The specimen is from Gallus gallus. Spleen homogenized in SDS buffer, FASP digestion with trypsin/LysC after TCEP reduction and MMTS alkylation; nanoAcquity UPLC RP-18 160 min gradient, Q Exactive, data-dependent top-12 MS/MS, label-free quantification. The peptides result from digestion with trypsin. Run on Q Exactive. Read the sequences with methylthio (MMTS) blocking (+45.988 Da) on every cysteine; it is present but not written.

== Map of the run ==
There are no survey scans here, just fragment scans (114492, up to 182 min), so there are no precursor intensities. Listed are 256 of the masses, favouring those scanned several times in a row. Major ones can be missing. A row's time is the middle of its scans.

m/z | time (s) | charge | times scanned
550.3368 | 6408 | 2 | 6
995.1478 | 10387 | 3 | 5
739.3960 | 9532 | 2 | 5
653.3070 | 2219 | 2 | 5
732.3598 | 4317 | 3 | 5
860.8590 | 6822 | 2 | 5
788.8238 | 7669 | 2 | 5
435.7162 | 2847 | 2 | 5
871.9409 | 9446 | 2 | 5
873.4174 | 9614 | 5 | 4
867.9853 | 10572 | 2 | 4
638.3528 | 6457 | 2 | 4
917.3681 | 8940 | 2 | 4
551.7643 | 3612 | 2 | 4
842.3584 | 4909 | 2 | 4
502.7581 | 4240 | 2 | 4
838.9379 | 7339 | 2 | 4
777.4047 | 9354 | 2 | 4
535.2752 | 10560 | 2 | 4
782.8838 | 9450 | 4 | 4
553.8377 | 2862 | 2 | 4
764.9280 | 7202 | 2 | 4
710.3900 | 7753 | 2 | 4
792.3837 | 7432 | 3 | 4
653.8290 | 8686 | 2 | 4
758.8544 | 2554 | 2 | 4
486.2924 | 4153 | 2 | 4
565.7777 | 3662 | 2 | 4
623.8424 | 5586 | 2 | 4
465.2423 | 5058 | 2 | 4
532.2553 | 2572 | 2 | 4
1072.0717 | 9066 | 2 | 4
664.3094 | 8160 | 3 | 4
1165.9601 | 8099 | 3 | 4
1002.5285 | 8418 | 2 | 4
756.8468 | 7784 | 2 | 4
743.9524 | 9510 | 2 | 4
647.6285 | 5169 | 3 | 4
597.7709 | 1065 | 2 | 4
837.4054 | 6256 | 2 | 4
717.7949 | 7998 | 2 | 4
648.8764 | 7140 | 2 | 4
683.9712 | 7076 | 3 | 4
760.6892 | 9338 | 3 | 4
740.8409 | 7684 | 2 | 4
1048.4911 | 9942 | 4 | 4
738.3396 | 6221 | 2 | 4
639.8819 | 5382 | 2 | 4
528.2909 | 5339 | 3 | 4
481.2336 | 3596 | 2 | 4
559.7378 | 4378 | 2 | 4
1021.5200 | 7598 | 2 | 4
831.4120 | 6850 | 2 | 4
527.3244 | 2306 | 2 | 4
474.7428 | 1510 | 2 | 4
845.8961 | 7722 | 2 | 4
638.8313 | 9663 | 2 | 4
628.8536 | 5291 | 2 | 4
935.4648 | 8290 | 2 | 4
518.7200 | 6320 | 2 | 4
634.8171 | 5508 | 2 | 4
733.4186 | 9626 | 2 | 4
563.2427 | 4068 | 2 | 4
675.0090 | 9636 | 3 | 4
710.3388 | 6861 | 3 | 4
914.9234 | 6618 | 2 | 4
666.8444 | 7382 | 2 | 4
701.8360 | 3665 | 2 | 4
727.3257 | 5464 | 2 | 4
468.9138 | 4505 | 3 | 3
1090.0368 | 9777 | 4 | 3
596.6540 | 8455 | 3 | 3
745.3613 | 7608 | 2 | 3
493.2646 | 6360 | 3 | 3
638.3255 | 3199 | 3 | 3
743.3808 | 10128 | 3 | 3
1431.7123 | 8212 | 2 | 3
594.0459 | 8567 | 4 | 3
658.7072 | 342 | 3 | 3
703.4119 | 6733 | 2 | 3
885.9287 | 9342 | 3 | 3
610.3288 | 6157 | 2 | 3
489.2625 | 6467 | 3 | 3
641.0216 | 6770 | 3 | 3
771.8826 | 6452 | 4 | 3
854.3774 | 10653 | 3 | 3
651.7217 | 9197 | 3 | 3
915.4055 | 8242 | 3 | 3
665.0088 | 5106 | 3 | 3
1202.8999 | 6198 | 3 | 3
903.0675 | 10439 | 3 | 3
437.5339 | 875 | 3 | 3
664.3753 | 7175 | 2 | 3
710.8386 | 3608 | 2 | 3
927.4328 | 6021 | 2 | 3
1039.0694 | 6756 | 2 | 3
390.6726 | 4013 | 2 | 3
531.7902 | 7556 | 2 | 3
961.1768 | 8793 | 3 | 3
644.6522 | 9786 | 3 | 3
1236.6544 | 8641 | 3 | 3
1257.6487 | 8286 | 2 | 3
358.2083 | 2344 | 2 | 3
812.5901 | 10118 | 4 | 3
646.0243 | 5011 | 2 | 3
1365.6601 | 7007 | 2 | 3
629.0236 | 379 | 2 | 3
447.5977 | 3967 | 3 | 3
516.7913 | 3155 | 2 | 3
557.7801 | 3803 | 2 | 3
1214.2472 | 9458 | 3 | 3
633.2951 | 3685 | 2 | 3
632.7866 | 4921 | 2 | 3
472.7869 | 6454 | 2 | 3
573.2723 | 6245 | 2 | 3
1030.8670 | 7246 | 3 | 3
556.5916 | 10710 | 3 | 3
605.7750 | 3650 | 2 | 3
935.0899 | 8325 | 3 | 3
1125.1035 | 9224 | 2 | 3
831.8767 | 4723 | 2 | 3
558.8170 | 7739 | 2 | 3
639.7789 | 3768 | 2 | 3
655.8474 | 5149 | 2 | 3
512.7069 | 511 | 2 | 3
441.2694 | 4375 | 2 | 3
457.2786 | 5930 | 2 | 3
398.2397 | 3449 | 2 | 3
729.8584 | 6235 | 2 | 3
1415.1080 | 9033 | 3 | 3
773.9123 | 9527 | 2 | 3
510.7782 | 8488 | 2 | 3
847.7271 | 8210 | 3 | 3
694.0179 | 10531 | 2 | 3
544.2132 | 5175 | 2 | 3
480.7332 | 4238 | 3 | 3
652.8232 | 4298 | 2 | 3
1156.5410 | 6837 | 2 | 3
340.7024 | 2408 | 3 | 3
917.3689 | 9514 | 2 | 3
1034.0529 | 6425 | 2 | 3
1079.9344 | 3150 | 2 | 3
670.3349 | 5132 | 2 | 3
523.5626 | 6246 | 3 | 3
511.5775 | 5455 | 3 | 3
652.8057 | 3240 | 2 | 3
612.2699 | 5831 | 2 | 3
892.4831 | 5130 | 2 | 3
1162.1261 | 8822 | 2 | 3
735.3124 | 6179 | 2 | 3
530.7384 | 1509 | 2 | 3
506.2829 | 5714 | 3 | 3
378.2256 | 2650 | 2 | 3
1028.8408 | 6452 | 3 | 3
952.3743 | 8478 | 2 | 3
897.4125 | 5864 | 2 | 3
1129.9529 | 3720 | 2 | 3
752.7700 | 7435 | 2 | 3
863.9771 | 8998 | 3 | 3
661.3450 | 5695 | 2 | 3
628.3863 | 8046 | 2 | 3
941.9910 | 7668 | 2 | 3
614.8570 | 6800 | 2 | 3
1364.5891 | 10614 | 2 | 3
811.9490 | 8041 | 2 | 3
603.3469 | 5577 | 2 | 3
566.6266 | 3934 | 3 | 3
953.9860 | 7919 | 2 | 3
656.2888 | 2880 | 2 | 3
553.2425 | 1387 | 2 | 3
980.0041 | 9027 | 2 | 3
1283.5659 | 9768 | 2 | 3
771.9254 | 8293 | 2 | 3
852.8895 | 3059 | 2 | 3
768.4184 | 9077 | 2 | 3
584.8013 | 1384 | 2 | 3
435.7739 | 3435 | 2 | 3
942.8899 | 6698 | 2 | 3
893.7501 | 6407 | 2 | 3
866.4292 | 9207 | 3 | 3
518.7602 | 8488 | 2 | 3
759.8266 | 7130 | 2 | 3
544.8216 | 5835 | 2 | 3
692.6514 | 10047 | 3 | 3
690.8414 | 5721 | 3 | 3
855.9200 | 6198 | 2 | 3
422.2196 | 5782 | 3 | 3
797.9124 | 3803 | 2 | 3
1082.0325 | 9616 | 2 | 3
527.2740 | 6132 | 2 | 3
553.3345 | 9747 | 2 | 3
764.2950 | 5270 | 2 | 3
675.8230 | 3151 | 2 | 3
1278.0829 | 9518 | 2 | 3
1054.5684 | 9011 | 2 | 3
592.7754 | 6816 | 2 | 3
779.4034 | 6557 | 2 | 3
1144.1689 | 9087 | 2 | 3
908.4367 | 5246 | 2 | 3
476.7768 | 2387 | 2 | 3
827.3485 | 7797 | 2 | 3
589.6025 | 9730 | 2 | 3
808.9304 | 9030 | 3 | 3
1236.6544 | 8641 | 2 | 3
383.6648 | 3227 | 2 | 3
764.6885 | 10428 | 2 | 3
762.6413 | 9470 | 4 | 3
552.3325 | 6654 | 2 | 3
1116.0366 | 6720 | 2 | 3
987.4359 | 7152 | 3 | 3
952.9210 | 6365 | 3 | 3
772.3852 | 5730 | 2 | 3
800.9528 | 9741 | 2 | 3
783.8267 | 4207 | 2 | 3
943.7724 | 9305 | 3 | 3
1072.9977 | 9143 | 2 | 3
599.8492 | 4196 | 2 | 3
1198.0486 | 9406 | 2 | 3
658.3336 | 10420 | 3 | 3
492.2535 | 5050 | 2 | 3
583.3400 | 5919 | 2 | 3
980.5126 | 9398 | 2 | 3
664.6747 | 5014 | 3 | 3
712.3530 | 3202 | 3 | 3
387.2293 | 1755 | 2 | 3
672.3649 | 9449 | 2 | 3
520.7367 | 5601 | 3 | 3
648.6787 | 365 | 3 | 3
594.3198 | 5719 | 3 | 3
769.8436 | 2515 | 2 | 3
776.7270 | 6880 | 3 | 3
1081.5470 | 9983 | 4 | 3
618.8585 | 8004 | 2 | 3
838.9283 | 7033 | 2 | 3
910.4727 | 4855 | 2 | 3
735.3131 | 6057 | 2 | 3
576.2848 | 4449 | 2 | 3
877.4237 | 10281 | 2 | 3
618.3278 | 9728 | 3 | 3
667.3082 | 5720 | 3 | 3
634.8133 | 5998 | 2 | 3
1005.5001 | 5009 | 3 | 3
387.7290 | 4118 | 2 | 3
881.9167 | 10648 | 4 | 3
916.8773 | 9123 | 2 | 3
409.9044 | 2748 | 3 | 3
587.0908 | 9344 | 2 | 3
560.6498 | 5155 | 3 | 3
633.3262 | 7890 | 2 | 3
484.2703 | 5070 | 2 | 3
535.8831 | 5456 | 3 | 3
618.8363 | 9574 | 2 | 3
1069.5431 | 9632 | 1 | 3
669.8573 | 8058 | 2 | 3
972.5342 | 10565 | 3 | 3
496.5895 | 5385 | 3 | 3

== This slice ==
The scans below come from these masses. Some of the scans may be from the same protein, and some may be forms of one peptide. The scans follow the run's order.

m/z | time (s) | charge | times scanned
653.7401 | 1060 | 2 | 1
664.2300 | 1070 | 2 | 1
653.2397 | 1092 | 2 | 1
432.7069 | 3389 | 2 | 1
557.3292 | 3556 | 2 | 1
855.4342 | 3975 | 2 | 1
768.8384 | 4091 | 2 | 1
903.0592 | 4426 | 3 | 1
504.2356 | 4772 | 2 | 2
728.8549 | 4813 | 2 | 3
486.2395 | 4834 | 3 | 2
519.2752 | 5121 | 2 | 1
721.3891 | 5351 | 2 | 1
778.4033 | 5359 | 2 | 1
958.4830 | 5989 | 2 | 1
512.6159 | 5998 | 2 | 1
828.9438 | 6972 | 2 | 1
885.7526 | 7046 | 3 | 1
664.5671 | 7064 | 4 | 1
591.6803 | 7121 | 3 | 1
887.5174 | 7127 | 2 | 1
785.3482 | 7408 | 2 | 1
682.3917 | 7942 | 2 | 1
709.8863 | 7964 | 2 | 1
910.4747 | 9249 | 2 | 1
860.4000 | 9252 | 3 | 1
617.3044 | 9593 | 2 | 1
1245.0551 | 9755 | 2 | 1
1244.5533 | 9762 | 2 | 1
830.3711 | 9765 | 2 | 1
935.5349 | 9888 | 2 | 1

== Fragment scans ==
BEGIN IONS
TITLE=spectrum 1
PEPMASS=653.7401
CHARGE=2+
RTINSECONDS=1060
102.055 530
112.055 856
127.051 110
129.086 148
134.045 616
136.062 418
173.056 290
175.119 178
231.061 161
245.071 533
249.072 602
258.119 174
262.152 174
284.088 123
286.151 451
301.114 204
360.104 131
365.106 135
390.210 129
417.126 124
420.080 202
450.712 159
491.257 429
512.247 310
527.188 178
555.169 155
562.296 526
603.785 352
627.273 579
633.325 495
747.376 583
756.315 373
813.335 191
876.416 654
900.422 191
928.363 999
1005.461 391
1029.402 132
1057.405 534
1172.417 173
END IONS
Identified fragments:
y_1 +D: 134.045
y_2 +D: 249.072
b_2 +RE: 286.151
b_4 +PE: 512.247
b_5 +D: 627.273
b_6 +E: 756.315
b_7 +G: 813.335
b_8 +D: 928.363
b_9 +E: 1057.405
y_2-H2O: 231.061
y_3-H2O: 360.104
int(DEGD): 417.126
E immonium: 102.055
Candidates:
* REPEDEGDEDD isolated at M+1 (secure)
Source protein: Acidic leucine-rich nuclear phosphoprotein 32 family member (ANP32A, A0A8V0Z936)

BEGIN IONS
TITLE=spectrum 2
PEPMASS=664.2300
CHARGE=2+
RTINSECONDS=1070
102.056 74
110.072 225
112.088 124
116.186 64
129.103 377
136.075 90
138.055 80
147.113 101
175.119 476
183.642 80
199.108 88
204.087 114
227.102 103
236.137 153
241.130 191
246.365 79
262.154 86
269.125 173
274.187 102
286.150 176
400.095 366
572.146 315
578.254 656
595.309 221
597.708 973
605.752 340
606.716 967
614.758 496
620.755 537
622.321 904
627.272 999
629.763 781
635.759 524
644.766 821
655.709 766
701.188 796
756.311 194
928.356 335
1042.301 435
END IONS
Identified fragments:
y_3 +E[Cation:Na]DD: 400.095
y_5 +GD: 572.146
y_6 +E: 701.188
y_9 +PED: 1042.301
b_2 +RE: 286.150
b_5 +PED: 627.272
b_6 +E: 756.311
b_8 +GD: 928.356
b_10++ +E[Cation:Na]D: 597.708
b_2-NH3: 269.125
precursor-NH3++: 655.709
E immonium: 102.056
R-NH3 immonium: 112.088
Candidates:
* REPEDEGDEDD, carrying a sodium ion in place of a proton (+21.982 Da) at an undetermined site (probable)
Source protein: Acidic leucine-rich nuclear phosphoprotein 32 family member (ANP32A, A0A8V0Z936)

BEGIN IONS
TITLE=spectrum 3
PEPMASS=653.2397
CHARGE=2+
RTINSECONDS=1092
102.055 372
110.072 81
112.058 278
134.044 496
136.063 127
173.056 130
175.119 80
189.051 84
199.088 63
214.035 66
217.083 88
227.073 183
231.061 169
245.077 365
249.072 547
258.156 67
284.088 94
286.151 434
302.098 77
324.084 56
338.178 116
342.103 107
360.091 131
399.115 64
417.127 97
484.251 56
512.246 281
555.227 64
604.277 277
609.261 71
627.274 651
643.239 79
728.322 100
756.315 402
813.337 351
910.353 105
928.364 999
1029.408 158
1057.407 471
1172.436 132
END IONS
Relative to scan 2, the neutral mass is about 21.98 Da lighter. Recurring here: that scan's b_2, b_5, b_6 and b_8.
Identified fragments:
y_1 +D: 134.044
y_2 +D: 249.072
b_2 +RE: 286.151
b_4 +PE: 512.246
b_5 +D: 627.274
b_6 +E: 756.315
b_7 +G: 813.337
b_8 +D: 928.364
b_9 +E: 1057.407
b_10 +D: 1172.436
y_2-H2O: 231.061
b_5-H2O: 609.261
b_8-H2O: 910.353
a_2: 258.156
a_4: 484.251
a_6: 728.322
a_9: 1029.408
int(GD): 173.056
int(ED-CO): 217.083
int(ED): 245.077
int(DEG-H2O): 284.088
int(DEG): 302.098
int(DEGD): 417.127
E immonium: 102.055
Candidates:
* REPEDEGDEDD (secure)
Source protein: Acidic leucine-rich nuclear phosphoprotein 32 family member (ANP32A, A0A8V0Z936)

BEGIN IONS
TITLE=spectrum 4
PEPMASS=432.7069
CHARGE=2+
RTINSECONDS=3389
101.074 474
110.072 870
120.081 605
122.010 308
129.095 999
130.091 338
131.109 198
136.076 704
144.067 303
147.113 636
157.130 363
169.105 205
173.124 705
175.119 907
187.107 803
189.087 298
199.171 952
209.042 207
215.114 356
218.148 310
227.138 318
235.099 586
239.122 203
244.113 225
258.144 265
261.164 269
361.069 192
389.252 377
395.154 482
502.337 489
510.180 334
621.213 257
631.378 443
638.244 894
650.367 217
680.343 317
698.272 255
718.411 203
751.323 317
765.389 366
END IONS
Identified fragments:
y_1 +R: 175.119
y_3 +AC: 395.154
y_4 +D: 510.180
y_5 +Q: 638.244
y_6 +L: 751.323
y_5-NH3: 621.213
Candidates:
* LLQDACR (probable)
Source protein: Xanthine dehydrogenase/oxidase (XDH, P47990)

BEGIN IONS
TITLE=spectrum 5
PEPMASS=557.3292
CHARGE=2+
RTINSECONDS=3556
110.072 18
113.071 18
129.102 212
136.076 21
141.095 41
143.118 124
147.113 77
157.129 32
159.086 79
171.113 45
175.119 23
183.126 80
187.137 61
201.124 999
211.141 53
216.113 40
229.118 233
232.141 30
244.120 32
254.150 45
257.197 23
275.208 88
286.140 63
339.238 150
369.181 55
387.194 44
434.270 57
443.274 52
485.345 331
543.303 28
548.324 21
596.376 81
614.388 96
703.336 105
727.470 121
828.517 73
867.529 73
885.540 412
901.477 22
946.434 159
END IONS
Identified fragments:
y_1 +K: 147.113
y_2 +K: 275.208
y_4 +PL: 485.345
y_5 +E: 614.388
y_6 +I: 727.470
y_7 +T: 828.517
y_8 +G: 885.540
y_8++: 443.274
b_2 +DL: 229.118
b_3 +G: 286.140
y_1-H2O: 129.102
y_2-H2O: 257.197
y_5-H2O: 596.376
y_8-H2O: 867.529
y_8-H2O++: 434.270
b_4-H2O: 369.181
a_2: 201.124
precursor-H2O++: 548.324
int(LG-CO): 143.118
int(LG): 171.113
int(PLK): 339.238
Candidates:
* DLGTIEPLKK (secure)
Source protein: Acidic leucine-rich nuclear phosphoprotein 32 family member (ANP32A, A0A8V0Z936)

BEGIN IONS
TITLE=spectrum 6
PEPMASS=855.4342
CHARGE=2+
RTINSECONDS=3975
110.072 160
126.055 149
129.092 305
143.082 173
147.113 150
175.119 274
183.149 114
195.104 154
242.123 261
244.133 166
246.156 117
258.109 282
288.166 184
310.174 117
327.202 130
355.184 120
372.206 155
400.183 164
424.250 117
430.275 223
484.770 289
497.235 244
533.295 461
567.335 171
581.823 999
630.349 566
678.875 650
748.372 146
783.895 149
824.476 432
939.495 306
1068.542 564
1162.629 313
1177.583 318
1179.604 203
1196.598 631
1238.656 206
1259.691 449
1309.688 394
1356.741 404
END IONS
Identified fragments:
y_1 +R: 175.119
y_2 +A: 246.156
y_4 +AL: 430.275
y_5 +H: 567.335
y_8 +SGL: 824.476
y_9 +D: 939.495
y_10 +E: 1068.542
y_11 +Q: 1196.598
y_12 +L: 1309.688
y_14++ +GE: 748.372
y_15++ +A: 783.895
b_2 +AA: 143.082
b_5 +AGE: 400.183
int(AGE): 258.109
H immonium: 110.072
Candidates:
* AAAGELQEDSGLHALAR isolated at M+1 (secure)
Source protein: EF-hand domain family member D2 (EFHD2, A0A8V0ZGC5)

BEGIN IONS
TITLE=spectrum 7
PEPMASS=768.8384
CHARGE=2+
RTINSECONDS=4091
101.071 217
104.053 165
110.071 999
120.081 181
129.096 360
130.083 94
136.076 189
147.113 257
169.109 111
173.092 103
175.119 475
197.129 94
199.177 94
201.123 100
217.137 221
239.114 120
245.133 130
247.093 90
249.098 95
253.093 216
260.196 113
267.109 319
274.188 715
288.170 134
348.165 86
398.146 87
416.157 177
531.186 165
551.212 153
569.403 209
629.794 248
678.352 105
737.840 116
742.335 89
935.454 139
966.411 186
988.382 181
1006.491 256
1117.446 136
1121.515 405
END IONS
Identified fragments:
y_1 +R: 175.119
y_2 +V: 274.188
y_6: 678.352
y_8 +QE: 935.454
y_9 +A: 1006.491
y_10 +D: 1121.515
y_11++ +H: 629.794
b_3 +DYH: 416.157
b_4 +D: 531.186
b_3-H2O: 398.146
b_8-H2O: 988.382
int(HD): 253.093
Q immonium: 101.071
H immonium: 110.071
F immonium: 120.081
Y immonium: 136.076
Candidates:
* DYHDAQEFAADVR (secure)
Source protein: Bromodomain-containing protein 2 (BRD2, A0A8V0XJ66)

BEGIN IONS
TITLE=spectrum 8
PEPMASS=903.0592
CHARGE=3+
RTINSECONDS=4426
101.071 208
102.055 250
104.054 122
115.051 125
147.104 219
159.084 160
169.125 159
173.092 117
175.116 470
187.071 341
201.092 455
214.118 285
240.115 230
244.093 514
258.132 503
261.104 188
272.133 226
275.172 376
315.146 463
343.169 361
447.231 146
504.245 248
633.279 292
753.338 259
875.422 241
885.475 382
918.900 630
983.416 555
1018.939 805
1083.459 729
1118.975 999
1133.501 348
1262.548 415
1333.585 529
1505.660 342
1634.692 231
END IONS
Identified fragments:
y_2 +QK: 275.172
y_5 +GGD: 504.245
y_6 +E: 633.279
y_8 +NK: 875.422
y_10 +EE: 1133.501
y_11 +E: 1262.548
y_12 +A: 1333.585
y_14 +TA: 1505.660
y_14++: 753.338
y_15 +E: 1634.692
y_17++ +AM: 918.900
y_18++ +E: 983.416
y_19++ +A: 1018.939
y_20++ +E: 1083.459
y_21++ +A: 1118.975
b_3 +VGG: 214.118
int(GG): 115.051
int(TA): 173.092
int(GE): 187.071
int(EN): 244.093
Q immonium: 101.071
E immonium: 102.055
M immonium: 104.054
Candidates:
* VGGEQAEAEAMETAAEEENKEGGDQK (secure)
Source protein: Interleukin enhancer binding factor 3-like protein (ILF3, I3VQH4)

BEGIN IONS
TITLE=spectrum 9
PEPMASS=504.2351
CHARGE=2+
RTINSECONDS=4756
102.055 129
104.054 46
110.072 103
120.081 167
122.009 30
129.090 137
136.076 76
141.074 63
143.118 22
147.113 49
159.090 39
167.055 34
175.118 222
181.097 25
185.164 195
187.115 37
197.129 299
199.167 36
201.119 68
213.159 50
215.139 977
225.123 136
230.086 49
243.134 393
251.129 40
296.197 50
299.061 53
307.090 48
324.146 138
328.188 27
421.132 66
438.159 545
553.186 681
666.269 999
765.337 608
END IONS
Identified fragments:
y_1 +R: 175.118
y_3 +NC: 438.159
y_4 +D: 553.186
y_5 +L: 666.269
y_6 +V: 765.337
b_2 +EL: 243.134
y_2-NH3: 307.090
y_3-NH3: 421.132
b_2-H2O: 225.123
a_1: 102.055
a_2: 215.139
int(LV-CO): 185.164
int(LV): 213.159
int(VLD): 328.188
Candidates:
* ELVLDNCR (secure)
Source protein: Acidic leucine-rich nuclear phosphoprotein 32 family member (ANP32A, A0A8V0Z936)

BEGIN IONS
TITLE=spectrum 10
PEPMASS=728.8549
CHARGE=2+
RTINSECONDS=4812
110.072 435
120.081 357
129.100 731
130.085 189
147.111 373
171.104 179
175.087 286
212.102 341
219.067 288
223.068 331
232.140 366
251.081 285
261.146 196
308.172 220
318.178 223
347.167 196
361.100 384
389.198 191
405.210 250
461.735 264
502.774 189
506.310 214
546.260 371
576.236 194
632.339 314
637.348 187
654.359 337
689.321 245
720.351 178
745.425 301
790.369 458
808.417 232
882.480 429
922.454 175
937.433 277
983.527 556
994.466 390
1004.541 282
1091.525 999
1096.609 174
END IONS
Identified fragments:
y_1 +K: 147.111
y_3 +GN: 318.178
y_4 +S: 405.210
y_6 +NL: 632.339
y_7 +L: 745.425
y_8 +H: 882.480
y_9 +T: 983.527
y_10 +L: 1096.609
y_12++ +PN: 654.359
b_3 +CPN: 361.100
y_1-NH3: 130.085
precursor-NH3++: 720.351
H immonium: 110.072
Candidates:
* CPNLTHLNLSGNK (secure)
Source protein: Acidic leucine-rich nuclear phosphoprotein 32 family member (ANP32A, A0A8V0Z936)
Looks chimeric with: LGHVVMGNNAVSPYQQVIEK, 3+, precursor 728.38. Ions: b_3 308.172, b_5 506.310, b_6 637.348, b_8 808.417, b_9 922.454, y_8 1004.541

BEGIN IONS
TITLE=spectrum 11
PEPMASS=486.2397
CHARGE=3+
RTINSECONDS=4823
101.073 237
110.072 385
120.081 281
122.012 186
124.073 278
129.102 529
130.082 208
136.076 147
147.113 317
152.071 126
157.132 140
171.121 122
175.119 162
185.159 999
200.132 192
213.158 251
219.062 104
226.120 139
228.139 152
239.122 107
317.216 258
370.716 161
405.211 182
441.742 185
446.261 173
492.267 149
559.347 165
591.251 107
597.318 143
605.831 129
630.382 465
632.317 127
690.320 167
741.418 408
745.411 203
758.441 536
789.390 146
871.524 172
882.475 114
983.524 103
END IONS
The same neutral mass as scan 10, in a different charge state and at about the same time. Recurring here: scan 10's y_1, y_4, y_7, y_8 and y_9.
Identified fragments:
y_1 +K: 147.113
y_4 +SGN: 405.211
y_7 +LNL: 745.411
y_8 +H: 882.475
y_8++: 441.742
y_9 +T: 983.524
y_9++: 492.267
y_11++ +NL: 605.831
y_1-H2O: 129.102
y_11-NH3++: 597.318
a_2: 219.062
H immonium: 110.072
Candidates:
* CPNLTHLNLSGNK (secure)
Source protein: Acidic leucine-rich nuclear phosphoprotein 32 family member (ANP32A, A0A8V0Z936)

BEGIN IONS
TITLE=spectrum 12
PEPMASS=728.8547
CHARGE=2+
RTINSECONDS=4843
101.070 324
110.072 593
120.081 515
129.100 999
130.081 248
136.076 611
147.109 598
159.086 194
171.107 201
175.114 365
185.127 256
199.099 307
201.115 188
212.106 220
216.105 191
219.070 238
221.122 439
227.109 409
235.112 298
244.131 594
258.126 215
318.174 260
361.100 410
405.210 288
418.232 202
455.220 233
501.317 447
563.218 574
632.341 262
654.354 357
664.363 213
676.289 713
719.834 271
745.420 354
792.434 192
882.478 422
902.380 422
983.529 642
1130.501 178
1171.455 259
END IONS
The same precursor as scan 10. Shared peaks include scan 10's b_3, y_3, y_4, y_6, y_7, y_8, y_9 and y_12++.
Identified fragments:
y_3 +GNK: 318.174
y_4 +S: 405.210
y_6 +NL: 632.341
y_7 +L: 745.420
y_8 +H: 882.478
y_9 +T: 983.529
y_12++ +PNL: 654.354
b_3 +CPN: 361.100
y_2-NH3: 244.131
H immonium: 110.072
Candidates:
* CPNLTHLNLSGNK (secure)
Source protein: Acidic leucine-rich nuclear phosphoprotein 32 family member (ANP32A, A0A8V0Z936)

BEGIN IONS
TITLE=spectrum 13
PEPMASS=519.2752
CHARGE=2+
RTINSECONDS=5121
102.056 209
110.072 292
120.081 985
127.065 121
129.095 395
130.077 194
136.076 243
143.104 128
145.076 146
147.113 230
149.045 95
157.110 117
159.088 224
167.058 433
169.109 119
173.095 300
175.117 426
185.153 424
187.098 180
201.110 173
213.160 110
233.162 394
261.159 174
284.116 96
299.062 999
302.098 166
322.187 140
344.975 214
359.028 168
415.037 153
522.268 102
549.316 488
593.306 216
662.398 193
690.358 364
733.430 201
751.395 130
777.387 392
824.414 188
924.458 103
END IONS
Identified fragments:
y_1 +R: 175.117
y_2 +F: 322.187
y_4 +AE: 522.268
y_5 +A: 593.306
y_6 +P: 690.358
y_7 +S: 777.387
y_8 +F: 924.458
b_2 +LF: 261.159
y_1-H2O: 157.110
a_2: 233.162
E immonium: 102.056
F immonium: 120.081
Candidates:
* LFSPAAEFR (secure)
Source protein: EF-hand domain family member D2 (EFHD2, A0A8V0ZGC5)

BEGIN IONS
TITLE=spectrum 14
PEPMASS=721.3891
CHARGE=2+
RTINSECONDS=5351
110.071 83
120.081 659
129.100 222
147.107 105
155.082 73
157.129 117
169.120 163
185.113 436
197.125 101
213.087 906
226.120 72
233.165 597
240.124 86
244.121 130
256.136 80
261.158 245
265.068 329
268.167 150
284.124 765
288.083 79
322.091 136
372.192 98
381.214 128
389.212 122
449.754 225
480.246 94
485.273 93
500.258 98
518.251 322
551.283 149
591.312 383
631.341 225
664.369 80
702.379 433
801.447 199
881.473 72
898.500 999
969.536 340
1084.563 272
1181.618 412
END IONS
Identified fragments:
y_3 +QNK: 389.212
y_5 +IE: 631.341
y_6 +A: 702.379
y_7 +V: 801.447
y_8 +P: 898.500
y_8++: 449.754
y_9 +A: 969.536
y_9++: 485.273
y_10 +D: 1084.563
y_11++ +P: 591.312
b_2 +LF: 261.158
b_11: 1181.618
y_3-NH3: 372.192
y_8-NH3: 881.473
a_2: 233.165
int(PD): 213.087
int(APV): 268.167
int(PDA): 284.124
int(PDAPV): 480.246
int(PDAPVA): 551.283
F immonium: 120.081
Candidates:
* LFPDAPVAIEQNK (secure)
Source protein: Interleukin enhancer binding factor 3-like protein (ILF3, I3VQH4)

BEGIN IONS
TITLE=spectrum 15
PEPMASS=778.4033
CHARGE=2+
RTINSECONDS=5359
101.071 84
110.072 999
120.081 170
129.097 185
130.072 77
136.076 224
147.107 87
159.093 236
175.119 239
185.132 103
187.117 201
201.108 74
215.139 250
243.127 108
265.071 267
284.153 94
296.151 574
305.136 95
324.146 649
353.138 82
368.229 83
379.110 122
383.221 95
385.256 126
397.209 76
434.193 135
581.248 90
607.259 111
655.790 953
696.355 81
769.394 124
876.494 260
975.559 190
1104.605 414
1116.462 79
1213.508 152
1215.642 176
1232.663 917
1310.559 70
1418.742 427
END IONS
Identified fragments:
y_1 +R: 175.119
y_3 +PI: 385.256
y_7: 876.494
y_8 +V: 975.559
y_9 +E: 1104.605
y_10 +Q: 1232.663
y_11 +W: 1418.742
b_2 +HW: 324.146
b_4 +QE: 581.248
y_3-NH3: 368.229
y_10-NH3: 1215.642
b_3-H2O: 434.193
a_2: 296.151
precursor-H2O++: 769.394
Q immonium: 101.071
H immonium: 110.072
Y immonium: 136.076
W immonium: 159.093
Candidates:
* HWQEVTYNLPIR (secure)
Source protein: Dolichyl pyrophosphate Man9GlcNAc2 alpha-1,3-glucosyltransferase (ALG6, Q802T2)

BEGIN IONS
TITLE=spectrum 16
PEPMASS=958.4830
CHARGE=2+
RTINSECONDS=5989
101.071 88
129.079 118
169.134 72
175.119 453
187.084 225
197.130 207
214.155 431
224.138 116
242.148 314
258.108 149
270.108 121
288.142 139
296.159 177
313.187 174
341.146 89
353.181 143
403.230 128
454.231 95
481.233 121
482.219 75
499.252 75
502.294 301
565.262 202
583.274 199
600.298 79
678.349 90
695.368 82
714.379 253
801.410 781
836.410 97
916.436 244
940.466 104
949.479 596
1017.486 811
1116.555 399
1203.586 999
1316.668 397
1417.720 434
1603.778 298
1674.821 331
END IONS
Identified fragments:
y_1 +R: 175.119
y_3 +LD: 403.230
y_4 +V: 502.294
y_6 +PD: 714.379
y_7 +S: 801.410
y_8 +D: 916.436
y_9 +T: 1017.486
y_10 +V: 1116.555
y_11 +S: 1203.586
y_12 +L: 1316.668
y_13 +T: 1417.720
y_15 +GE: 1603.778
y_16 +A: 1674.821
b_2 +QL: 242.148
b_3 +A: 313.187
b_5 +GE: 499.252
b_6 +T: 600.298
b_2-H2O: 224.138
b_3-NH3: 296.159
b_4-NH3: 353.181
b_6-NH3: 583.274
b_7-H2O: 695.368
a_1: 101.071
a_2: 214.155
precursor-H2O++: 949.479
int(AGE): 258.108
Candidates:
* QLAGETLSVTDSPDVLDR (secure)
Source protein: Interleukin enhancer binding factor 3-like protein (ILF3, I3VQH4)

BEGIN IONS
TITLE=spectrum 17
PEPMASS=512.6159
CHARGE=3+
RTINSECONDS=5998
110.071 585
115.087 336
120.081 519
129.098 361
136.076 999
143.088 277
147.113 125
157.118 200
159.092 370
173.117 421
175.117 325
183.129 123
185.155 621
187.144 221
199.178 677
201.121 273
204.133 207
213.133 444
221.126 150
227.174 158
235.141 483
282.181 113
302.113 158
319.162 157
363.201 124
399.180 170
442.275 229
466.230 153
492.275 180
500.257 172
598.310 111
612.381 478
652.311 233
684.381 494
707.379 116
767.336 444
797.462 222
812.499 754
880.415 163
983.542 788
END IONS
Identified fragments:
y_1 +R: 175.117
y_3 +TS: 363.201
y_4 +H: 500.257
y_6 +AL: 684.381
y_7 +I: 797.462
y_8 +W: 983.542
y_8++: 492.275
y_10++ +PD: 598.310
b_2 +LI: 227.174
a_2: 199.178
H immonium: 110.071
W immonium: 159.092
Candidates:
* LINPDWIALHTSR (secure)
Source protein: Dolichyl pyrophosphate Man9GlcNAc2 alpha-1,3-glucosyltransferase (ALG6, Q802T2)
Looks chimeric with: AAIDWFDGK, 2+, precursor 511.75. Ions: y_1 147.113, y_2 204.133, y_3 319.162, y_4 466.230, y_5 652.311, y_6 767.336, y_7 880.415

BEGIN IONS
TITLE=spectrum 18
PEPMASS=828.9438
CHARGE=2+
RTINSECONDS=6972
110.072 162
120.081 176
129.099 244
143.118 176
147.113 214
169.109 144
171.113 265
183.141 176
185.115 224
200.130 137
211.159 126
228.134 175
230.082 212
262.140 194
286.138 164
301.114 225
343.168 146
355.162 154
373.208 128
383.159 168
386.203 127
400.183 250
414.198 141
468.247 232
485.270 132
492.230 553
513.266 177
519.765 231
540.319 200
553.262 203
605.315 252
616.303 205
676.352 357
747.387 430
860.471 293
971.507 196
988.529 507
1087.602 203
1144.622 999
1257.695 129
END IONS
Identified fragments:
y_1 +K: 147.113
y_2 +D: 262.140
y_4 +TE: 492.230
y_5 +I: 605.315
y_6 +A: 676.352
y_7 +A: 747.387
y_8 +L: 860.471
y_9 +Q: 988.529
y_10 +V: 1087.602
y_11 +G: 1144.622
y_12 +L: 1257.695
b_2 +VA: 171.113
b_3 +D: 286.138
b_4 +N: 400.183
b_5 +L: 513.266
y_9-NH3: 971.507
b_4-NH3: 383.159
b_6-NH3: 553.262
a_2: 143.118
a_5: 485.270
int(NL): 228.134
int(ADN): 301.114
int(ADNL): 414.198
Candidates:
* VADNLGVQLAAITEDK (secure)
Source protein: Interleukin enhancer binding factor 3-like protein (ILF3, I3VQH4)

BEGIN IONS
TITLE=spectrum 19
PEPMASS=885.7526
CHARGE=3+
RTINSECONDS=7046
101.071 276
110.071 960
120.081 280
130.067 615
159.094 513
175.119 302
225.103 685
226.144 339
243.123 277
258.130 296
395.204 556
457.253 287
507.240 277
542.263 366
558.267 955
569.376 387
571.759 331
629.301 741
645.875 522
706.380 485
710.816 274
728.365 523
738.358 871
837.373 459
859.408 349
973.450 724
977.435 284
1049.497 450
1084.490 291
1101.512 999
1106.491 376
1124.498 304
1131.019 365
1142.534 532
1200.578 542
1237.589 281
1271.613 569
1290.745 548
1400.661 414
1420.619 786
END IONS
Identified fragments:
y_1 +R: 175.119
y_4 +HTE: 542.263
y_5 +S: 629.301
y_6 +V: 728.365
y_7 +M: 859.408
y_8 +N: 973.450
y_9 +Q: 1101.512
y_10 +V: 1200.578
y_11 +A: 1271.613
y_12 +E: 1400.661
y_18++: 1049.497
y_19++ +Y: 1131.019
b_4: 395.204
b_5 +Y: 558.267
b_9++: 507.240
b_10++ +E: 571.759
y_9-NH3: 1084.490
b_7-H2O: 738.358
b_10-H2O: 1124.498
b_11-H2O: 1237.589
Q immonium: 101.071
H immonium: 110.071
Candidates:
* HSAVYPTQEELEAVQNMVSHTER (secure)
Source protein: Interleukin enhancer binding factor 3-like protein (ILF3, I3VQH4)

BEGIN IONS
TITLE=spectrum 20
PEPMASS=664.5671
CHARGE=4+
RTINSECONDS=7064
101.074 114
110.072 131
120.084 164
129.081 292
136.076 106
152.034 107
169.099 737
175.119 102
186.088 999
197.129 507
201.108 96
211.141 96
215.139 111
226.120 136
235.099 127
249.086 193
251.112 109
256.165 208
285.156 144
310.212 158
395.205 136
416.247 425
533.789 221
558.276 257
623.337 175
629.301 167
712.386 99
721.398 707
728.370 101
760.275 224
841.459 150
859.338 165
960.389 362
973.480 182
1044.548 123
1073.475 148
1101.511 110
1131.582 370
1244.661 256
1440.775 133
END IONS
The same neutral mass as scan 19, in a different charge state and at about the same time. The peaks in common include that scan's b_4, y_1, y_5, y_6 and y_9.
Identified fragments:
y_1 +R: 175.119
y_5: 629.301
y_6 +V: 728.370
y_9 +QNM: 1101.511
b_4: 395.205
H immonium: 110.072
Y immonium: 136.076
Candidates:
* HSAVYPTQEELEAVQNMVSHTER (probable)
Source protein: Interleukin enhancer binding factor 3-like protein (ILF3, I3VQH4)

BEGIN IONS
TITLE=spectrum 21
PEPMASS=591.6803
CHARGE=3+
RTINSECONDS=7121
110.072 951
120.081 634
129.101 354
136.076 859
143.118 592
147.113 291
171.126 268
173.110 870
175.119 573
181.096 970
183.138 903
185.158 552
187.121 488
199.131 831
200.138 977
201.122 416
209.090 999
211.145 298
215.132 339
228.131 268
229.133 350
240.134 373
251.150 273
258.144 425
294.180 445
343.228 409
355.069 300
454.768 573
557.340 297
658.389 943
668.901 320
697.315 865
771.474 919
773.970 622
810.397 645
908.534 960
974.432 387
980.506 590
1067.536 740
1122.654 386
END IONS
Identified fragments:
y_1 +R: 175.119
y_5: 557.340
y_6 +T: 658.389
y_7 +L: 771.474
y_8 +H: 908.534
y_8++: 454.768
y_10 +TI: 1122.654
y_12++ +TL: 668.901
y_14++ +PL: 773.970
b_2-H2O: 209.090
H immonium: 110.072
Candidates:
* EPPLTLTIHLTSPVVR (secure)
Source protein: Interleukin enhancer binding factor 3-like protein (ILF3, I3VQH4)
Looks chimeric with: ISGLIYEETR, 2+, precursor 590.81. Ions: b_2 201.122, b_3 258.144, y_5 697.315, y_6 810.397, y_8 980.506, y_9 1067.536

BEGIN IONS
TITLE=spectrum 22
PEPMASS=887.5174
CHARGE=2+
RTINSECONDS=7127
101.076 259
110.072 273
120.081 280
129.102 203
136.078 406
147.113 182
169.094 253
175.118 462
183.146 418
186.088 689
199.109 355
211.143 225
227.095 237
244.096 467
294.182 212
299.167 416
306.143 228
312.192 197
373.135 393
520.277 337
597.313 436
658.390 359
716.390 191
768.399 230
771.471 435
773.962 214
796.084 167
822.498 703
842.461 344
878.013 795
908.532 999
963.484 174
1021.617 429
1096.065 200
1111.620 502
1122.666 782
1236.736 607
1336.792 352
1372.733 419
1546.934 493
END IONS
Identified fragments:
y_1 +R: 175.118
y_6: 658.390
y_7 +L: 771.471
y_8 +H: 908.532
y_9 +I: 1021.617
y_10 +T: 1122.666
y_12 +TL: 1336.792
y_14 +PL: 1546.934
y_14++: 773.962
y_15++ +P: 822.498
b_3-H2O: 306.143
b_5-H2O: 520.277
a_2: 199.109
precursor-H2O++: 878.013
int(PL): 211.143
int(PLT-H2O): 294.182
int(PLT): 312.192
H immonium: 110.072
Candidates:
* EPPLTLTIHLTSPVVR isolated at M+1 (secure)
Source protein: Interleukin enhancer binding factor 3-like protein (ILF3, I3VQH4)

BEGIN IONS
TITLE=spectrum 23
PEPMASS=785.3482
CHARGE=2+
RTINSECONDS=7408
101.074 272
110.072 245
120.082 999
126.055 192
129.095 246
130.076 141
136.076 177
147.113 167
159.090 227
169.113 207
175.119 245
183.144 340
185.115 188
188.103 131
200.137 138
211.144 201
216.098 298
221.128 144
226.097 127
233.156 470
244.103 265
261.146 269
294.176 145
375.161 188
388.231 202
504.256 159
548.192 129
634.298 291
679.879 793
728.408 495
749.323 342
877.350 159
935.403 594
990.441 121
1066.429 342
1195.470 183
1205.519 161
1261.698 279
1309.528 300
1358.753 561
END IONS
Identified fragments:
y_1 +R: 175.119
y_3 +VN: 388.231
y_5 +MD: 634.298
y_6 +D: 749.323
y_6++: 375.161
y_7 +W: 935.403
y_8 +M: 1066.429
y_9 +E: 1195.470
y_10 +N: 1309.528
F immonium: 120.082
W immonium: 159.090
Candidates:
* LFNEMWDMDVNR (secure)
Source protein: Uridylate-specific endoribonuclease (ENDOUL, A0A8V0YCC6)
Looks chimeric with: NTFSQLSELHCDK, 2+, precursor 784.35. Ions: y_1 147.113, b_2 216.098, y_4 548.192, y_7 877.350, y_8 990.441, y_10 1205.519

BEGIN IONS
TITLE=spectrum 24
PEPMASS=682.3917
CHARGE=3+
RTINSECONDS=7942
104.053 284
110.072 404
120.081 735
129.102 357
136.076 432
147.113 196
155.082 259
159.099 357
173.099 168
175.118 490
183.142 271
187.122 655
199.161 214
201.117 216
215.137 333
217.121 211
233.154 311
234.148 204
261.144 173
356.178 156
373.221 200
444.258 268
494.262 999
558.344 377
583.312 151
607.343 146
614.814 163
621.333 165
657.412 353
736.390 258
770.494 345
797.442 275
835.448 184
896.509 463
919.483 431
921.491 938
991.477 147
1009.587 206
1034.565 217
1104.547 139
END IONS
Identified fragments:
y_1 +K: 147.113
y_2 +S: 234.148
y_4 +PY: 494.262
y_5 +I: 607.343
y_6 +E: 736.390
y_7 +V: 835.448
b_2 +TI: 215.137
b_7: 797.442
b_8 +V: 896.509
b_9 +L: 1009.587
y_1-H2O: 129.102
y_2-NH3: 217.121
Y immonium: 136.076
Candidates:
* TIVKPEEVLLSVEIPYSK isolated at M+1 (secure)
Source protein: Xanthine dehydrogenase/oxidase (XDH, P47990)

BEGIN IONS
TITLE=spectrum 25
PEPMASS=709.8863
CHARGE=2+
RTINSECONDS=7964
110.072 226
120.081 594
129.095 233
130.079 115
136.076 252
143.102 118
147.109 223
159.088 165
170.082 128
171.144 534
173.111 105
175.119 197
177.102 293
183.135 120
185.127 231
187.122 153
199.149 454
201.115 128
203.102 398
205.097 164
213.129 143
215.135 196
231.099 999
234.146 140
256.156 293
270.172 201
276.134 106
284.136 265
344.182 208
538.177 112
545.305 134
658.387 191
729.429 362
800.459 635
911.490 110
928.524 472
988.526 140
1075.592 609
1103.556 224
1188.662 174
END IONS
Identified fragments:
y_1 +R: 175.119
y_4 +EQL: 545.305
y_5 +L: 658.387
y_6 +A: 729.429
y_7 +A: 800.459
y_8 +Q: 928.524
y_9 +F: 1075.592
y_10 +I: 1188.662
b_2 +TE: 231.099
b_3 +I: 344.182
y_8-NH3: 911.490
a_2: 203.102
int(AL): 185.127
int(FQ): 276.134
F immonium: 120.081
Candidates:
* TEIFQAALEQLR (secure)
Source protein: Xanthine dehydrogenase/oxidase (XDH, P47990)

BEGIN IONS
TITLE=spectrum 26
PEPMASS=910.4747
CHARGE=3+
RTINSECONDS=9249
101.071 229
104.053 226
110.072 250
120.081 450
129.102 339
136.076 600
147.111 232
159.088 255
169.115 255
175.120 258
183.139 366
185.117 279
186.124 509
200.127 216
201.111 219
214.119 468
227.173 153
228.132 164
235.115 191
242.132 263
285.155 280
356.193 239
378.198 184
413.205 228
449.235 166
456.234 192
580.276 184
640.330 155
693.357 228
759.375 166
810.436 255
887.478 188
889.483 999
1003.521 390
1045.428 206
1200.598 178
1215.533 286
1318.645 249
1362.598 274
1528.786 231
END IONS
Identified fragments:
y_1 +K: 147.111
y_4 +SGS: 378.198
y_5 +A: 449.235
y_6 +M: 580.276
y_7 +L: 693.357
y_9 +PV: 889.483
y_10 +N: 1003.521
y_13 +SDL: 1318.645
y_15 +PI: 1528.786
b_2 +NV: 214.119
b_3 +A: 285.155
b_4 +A: 356.193
b_9: 810.436
b_13: 1200.598
y_1-H2O: 129.102
a_2: 186.124
int(NI): 228.132
int(PISD): 413.205
int(PISDLN): 640.330
M immonium: 104.053
Candidates:
* NVAALGGNIMTASPISDLNPVLMASGSK isolated at M+1 (probable)
Source protein: Xanthine dehydrogenase/oxidase (XDH, P47990)

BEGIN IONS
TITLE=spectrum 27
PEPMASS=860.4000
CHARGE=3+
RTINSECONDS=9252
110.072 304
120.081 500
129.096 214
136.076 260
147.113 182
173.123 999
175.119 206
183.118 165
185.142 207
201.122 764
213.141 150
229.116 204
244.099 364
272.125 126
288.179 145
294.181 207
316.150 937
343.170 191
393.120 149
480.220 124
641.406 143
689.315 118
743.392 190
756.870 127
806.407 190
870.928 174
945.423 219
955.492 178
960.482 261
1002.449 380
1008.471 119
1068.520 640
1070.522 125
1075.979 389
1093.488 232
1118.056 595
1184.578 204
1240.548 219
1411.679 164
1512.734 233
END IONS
Identified fragments:
y_1 +K: 147.113
y_2 +F: 294.181
y_7: 955.492
y_8 +D: 1070.522
y_9 +N: 1184.578
y_11 +NL: 1411.679
y_12 +T: 1512.734
y_12++: 756.870
y_13++ +V: 806.407
y_14++ +E: 870.928
y_15++ +C: 945.423
y_16++ +N: 1002.449
y_17++ +F: 1075.979
b_2 +SL: 201.122
b_3 +D: 316.150
int(LD): 229.116
F immonium: 120.081
Y immonium: 136.076
Candidates:
* SLDLFNCEVTNLNDYRENVFK (secure)
Source protein: Acidic leucine-rich nuclear phosphoprotein 32 family member (ANP32A, A0A8V0Z936)

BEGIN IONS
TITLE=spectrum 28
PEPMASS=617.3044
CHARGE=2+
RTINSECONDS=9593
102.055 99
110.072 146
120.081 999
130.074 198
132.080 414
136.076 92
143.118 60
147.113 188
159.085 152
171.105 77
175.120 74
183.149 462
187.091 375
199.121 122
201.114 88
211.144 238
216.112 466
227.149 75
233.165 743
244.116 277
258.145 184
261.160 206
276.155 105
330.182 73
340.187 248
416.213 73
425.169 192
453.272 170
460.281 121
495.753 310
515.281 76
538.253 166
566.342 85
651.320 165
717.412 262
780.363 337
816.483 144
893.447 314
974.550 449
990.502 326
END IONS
Identified fragments:
y_1 +K: 147.113
y_2 +E: 276.155
y_5 +LLC: 651.320
y_6 +E: 780.363
y_7 +L: 893.447
y_8 +P: 990.502
y_8++: 495.753
y_2-H2O: 258.145
a_2: 216.112
int(PLE): 340.187
int(PLEL): 453.272
E immonium: 102.055
Candidates:
* GWPLELLCEK (favoured)
* GWPLELICEK (outside chance)
Source protein: Interleukin enhancer binding factor 3-like protein (ILF3, I3VQH4)

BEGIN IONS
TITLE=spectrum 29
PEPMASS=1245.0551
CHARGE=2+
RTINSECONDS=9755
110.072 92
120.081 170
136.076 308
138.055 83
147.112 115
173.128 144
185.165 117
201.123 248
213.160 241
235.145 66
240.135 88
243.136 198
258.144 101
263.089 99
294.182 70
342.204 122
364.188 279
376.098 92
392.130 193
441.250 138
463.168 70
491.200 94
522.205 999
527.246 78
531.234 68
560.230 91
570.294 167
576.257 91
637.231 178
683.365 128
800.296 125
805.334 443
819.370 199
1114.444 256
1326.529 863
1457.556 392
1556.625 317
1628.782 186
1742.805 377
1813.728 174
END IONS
Identified fragments:
y_1 +K: 147.112
y_4 +PCE: 522.205
y_5 +D: 637.231
y_6 +Y: 800.296
y_10: 1114.444
y_12 +PD: 1326.529
y_13 +M: 1457.556
y_14 +V: 1556.625
b_2 +VL: 213.160
b_3 +E: 342.204
b_4 +C: 491.200
b_8: 819.370
y_2-H2O: 258.144
a_2: 185.165
int(LE): 243.136
int(CL): 263.089
int(PCE): 376.098
int(LEC): 392.130
int(IVMP): 441.250
int(ECLA): 463.168
int(PDGSGI): 527.246
Y immonium: 136.076
Candidates:
* VLECLASGIVMPDGSGIYDPCEK isolated at M+1 (secure)
Source protein: Interleukin enhancer binding factor 3-like protein (ILF3, I3VQH4)

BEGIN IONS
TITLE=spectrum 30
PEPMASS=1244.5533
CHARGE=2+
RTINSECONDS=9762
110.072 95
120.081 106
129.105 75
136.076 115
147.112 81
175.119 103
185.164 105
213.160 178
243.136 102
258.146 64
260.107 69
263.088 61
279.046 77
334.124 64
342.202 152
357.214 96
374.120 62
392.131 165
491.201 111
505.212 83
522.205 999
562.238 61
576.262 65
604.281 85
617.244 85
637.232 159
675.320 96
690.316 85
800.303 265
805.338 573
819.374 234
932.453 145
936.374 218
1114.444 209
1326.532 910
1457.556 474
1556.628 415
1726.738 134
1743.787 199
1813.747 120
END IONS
Identified fragments:
y_1 +K: 147.112
y_4 +PCE: 522.205
y_5 +D: 637.232
y_6 +Y: 800.303
y_10: 1114.444
y_12 +PD: 1326.532
y_13 +M: 1457.556
y_14 +V: 1556.628
y_16 +GI: 1726.738
y_17 +S: 1813.747
b_2 +VL: 213.160
b_3 +E: 342.202
b_4 +C: 491.201
b_5 +L: 604.281
b_6 +A: 675.320
b_8 +SG: 819.374
b_9 +I: 932.453
y_2-H2O: 258.146
a_2: 185.164
int(LE): 243.136
int(CL): 263.088
int(EC): 279.046
int(CLA): 334.124
int(SGIV): 357.214
int(LEC-H2O): 374.120
int(LEC): 392.131
int(LECL): 505.212
Y immonium: 136.076
Candidates:
* VLECLASGIVMPDGSGIYDPCEK (secure)
Source protein: Interleukin enhancer binding factor 3-like protein (ILF3, I3VQH4)

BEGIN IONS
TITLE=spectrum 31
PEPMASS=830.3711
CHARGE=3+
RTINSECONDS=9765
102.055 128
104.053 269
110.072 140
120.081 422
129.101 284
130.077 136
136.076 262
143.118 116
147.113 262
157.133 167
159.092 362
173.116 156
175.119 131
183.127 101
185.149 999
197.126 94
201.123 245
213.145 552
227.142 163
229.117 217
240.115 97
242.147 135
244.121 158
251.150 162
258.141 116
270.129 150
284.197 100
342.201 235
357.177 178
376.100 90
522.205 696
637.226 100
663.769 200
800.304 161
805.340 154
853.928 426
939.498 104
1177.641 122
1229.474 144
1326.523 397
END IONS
Identified fragments:
y_1 +K: 147.113
y_4 +PCE: 522.205
y_5 +D: 637.226
y_6 +Y: 800.304
y_11: 1229.474
y_12 +P: 1326.523
y_12++: 663.769
b_3 +VLE: 342.201
y_1-H2O: 129.101
y_2-H2O: 258.141
int(PCE): 376.100
E immonium: 102.055
M immonium: 104.053
Y immonium: 136.076
Candidates:
* VLECLASGIVMPDGSGIYDPCEK isolated at M+1 (probable)
Source protein: Interleukin enhancer binding factor 3-like protein (ILF3, I3VQH4)

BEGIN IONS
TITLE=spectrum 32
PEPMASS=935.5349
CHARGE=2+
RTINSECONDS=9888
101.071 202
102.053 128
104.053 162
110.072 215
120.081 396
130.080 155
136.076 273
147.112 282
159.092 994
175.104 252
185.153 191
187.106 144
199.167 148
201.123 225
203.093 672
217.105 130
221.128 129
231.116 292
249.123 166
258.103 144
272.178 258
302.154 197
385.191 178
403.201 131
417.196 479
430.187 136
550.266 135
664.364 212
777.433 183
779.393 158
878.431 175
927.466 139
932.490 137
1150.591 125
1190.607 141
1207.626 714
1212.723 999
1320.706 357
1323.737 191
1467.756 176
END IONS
Identified fragments: nothing assigned
Candidates: no confident match

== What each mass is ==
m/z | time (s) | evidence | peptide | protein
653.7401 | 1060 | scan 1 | REPEDEGDEDD isolated at M+1 | ANP32A
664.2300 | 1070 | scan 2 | REPEDEGDEDD + a sodium ion in place of a proton (+21.982 Da) (site open) | ANP32A
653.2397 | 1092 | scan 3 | REPEDEGDEDD | ANP32A
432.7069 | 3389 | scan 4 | LLQDACR | XDH
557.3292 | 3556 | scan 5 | DLGTIEPLKK | ANP32A
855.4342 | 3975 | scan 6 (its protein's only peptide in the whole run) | AAAGELQEDSGLHALAR isolated at M+1 | EFHD2 (rests on one peptide)
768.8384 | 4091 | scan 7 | DYHDAQEFAADVR | BRD2
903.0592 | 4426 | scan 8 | VGGEQAEAEAMETAAEEENKEGGDQK | ILF3
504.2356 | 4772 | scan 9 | ELVLDNCR | ANP32A
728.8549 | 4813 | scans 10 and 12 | CPNLTHLNLSGNK | ANP32A
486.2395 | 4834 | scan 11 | CPNLTHLNLSGNK | ANP32A
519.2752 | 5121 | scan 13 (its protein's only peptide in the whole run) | LFSPAAEFR | EFHD2 (rests on one peptide)
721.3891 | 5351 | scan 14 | LFPDAPVAIEQNK | ILF3
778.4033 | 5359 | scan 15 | HWQEVTYNLPIR | ALG6
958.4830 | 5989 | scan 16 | QLAGETLSVTDSPDVLDR | ILF3
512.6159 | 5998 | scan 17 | LINPDWIALHTSR | ALG6
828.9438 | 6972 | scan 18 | VADNLGVQLAAITEDK | ILF3
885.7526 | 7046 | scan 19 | HSAVYPTQEELEAVQNMVSHTER | ILF3
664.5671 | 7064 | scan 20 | HSAVYPTQEELEAVQNMVSHTER | ILF3
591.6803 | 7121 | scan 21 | EPPLTLTIHLTSPVVR | ILF3
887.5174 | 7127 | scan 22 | EPPLTLTIHLTSPVVR isolated at M+1 | ILF3
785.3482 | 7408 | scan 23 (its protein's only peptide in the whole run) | LFNEMWDMDVNR | ENDOUL (rests on one peptide)
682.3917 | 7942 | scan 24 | TIVKPEEVLLSVEIPYSK isolated at M+1 | XDH
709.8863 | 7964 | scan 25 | TEIFQAALEQLR | XDH
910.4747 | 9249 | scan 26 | NVAALGGNIMTASPISDLNPVLMASGSK isolated at M+1 | XDH
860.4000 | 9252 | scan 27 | SLDLFNCEVTNLNDYRENVFK | ANP32A
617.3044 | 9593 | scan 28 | GWPLELLCEK (I or L uncertain) | ILF3
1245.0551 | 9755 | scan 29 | VLECLASGIVMPDGSGIYDPCEK isolated at M+1 | ILF3
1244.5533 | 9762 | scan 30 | VLECLASGIVMPDGSGIYDPCEK | ILF3
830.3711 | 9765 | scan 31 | VLECLASGIVMPDGSGIYDPCEK isolated at M+1 | ILF3
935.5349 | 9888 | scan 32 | unknown | -

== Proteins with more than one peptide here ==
- Scans 1, 2, 3, 5, 9, 10, 11, 12 and 27: 5 peptides of Acidic leucine-rich nuclear phosphoprotein 32 family member (ANP32A, A0A8V0Z936). These scans cover residues 37-44, 103-115, 118-127, 133-153 and 287-297 of its 297 residues.
- Scans 4, 24, 25 and 26: 4 peptides of Xanthine dehydrogenase/oxidase (XDH, P47990). These scans cover residues 350-361, 370-397, 422-439 and 508-514 of its 1358 residues.
- Scans 6 and 13: 2 peptides of EF-hand domain family member D2 (EFHD2, A0A8V0ZGC5). These scans cover residues 57-65 and 138-154 of its 229 residues.
- Scans 8, 14, 16, 18, 19, 20, 21, 22, 28, 29, 30 and 31: 8 peptides of Interleukin enhancer binding factor 3-like protein (ILF3, I3VQH4). These scans cover residues 18-40, 55-80, 128-143, 162-177, 183-200, 248-257, 275-297 and 593-605 of its 893 residues.
- Scans 15 and 17: 2 peptides of Dolichyl pyrophosphate Man9GlcNAc2 alpha-1,3-glucosyltransferase (ALG6, Q802T2). These scans cover residues 43-54 and 89-101 of its 507 residues.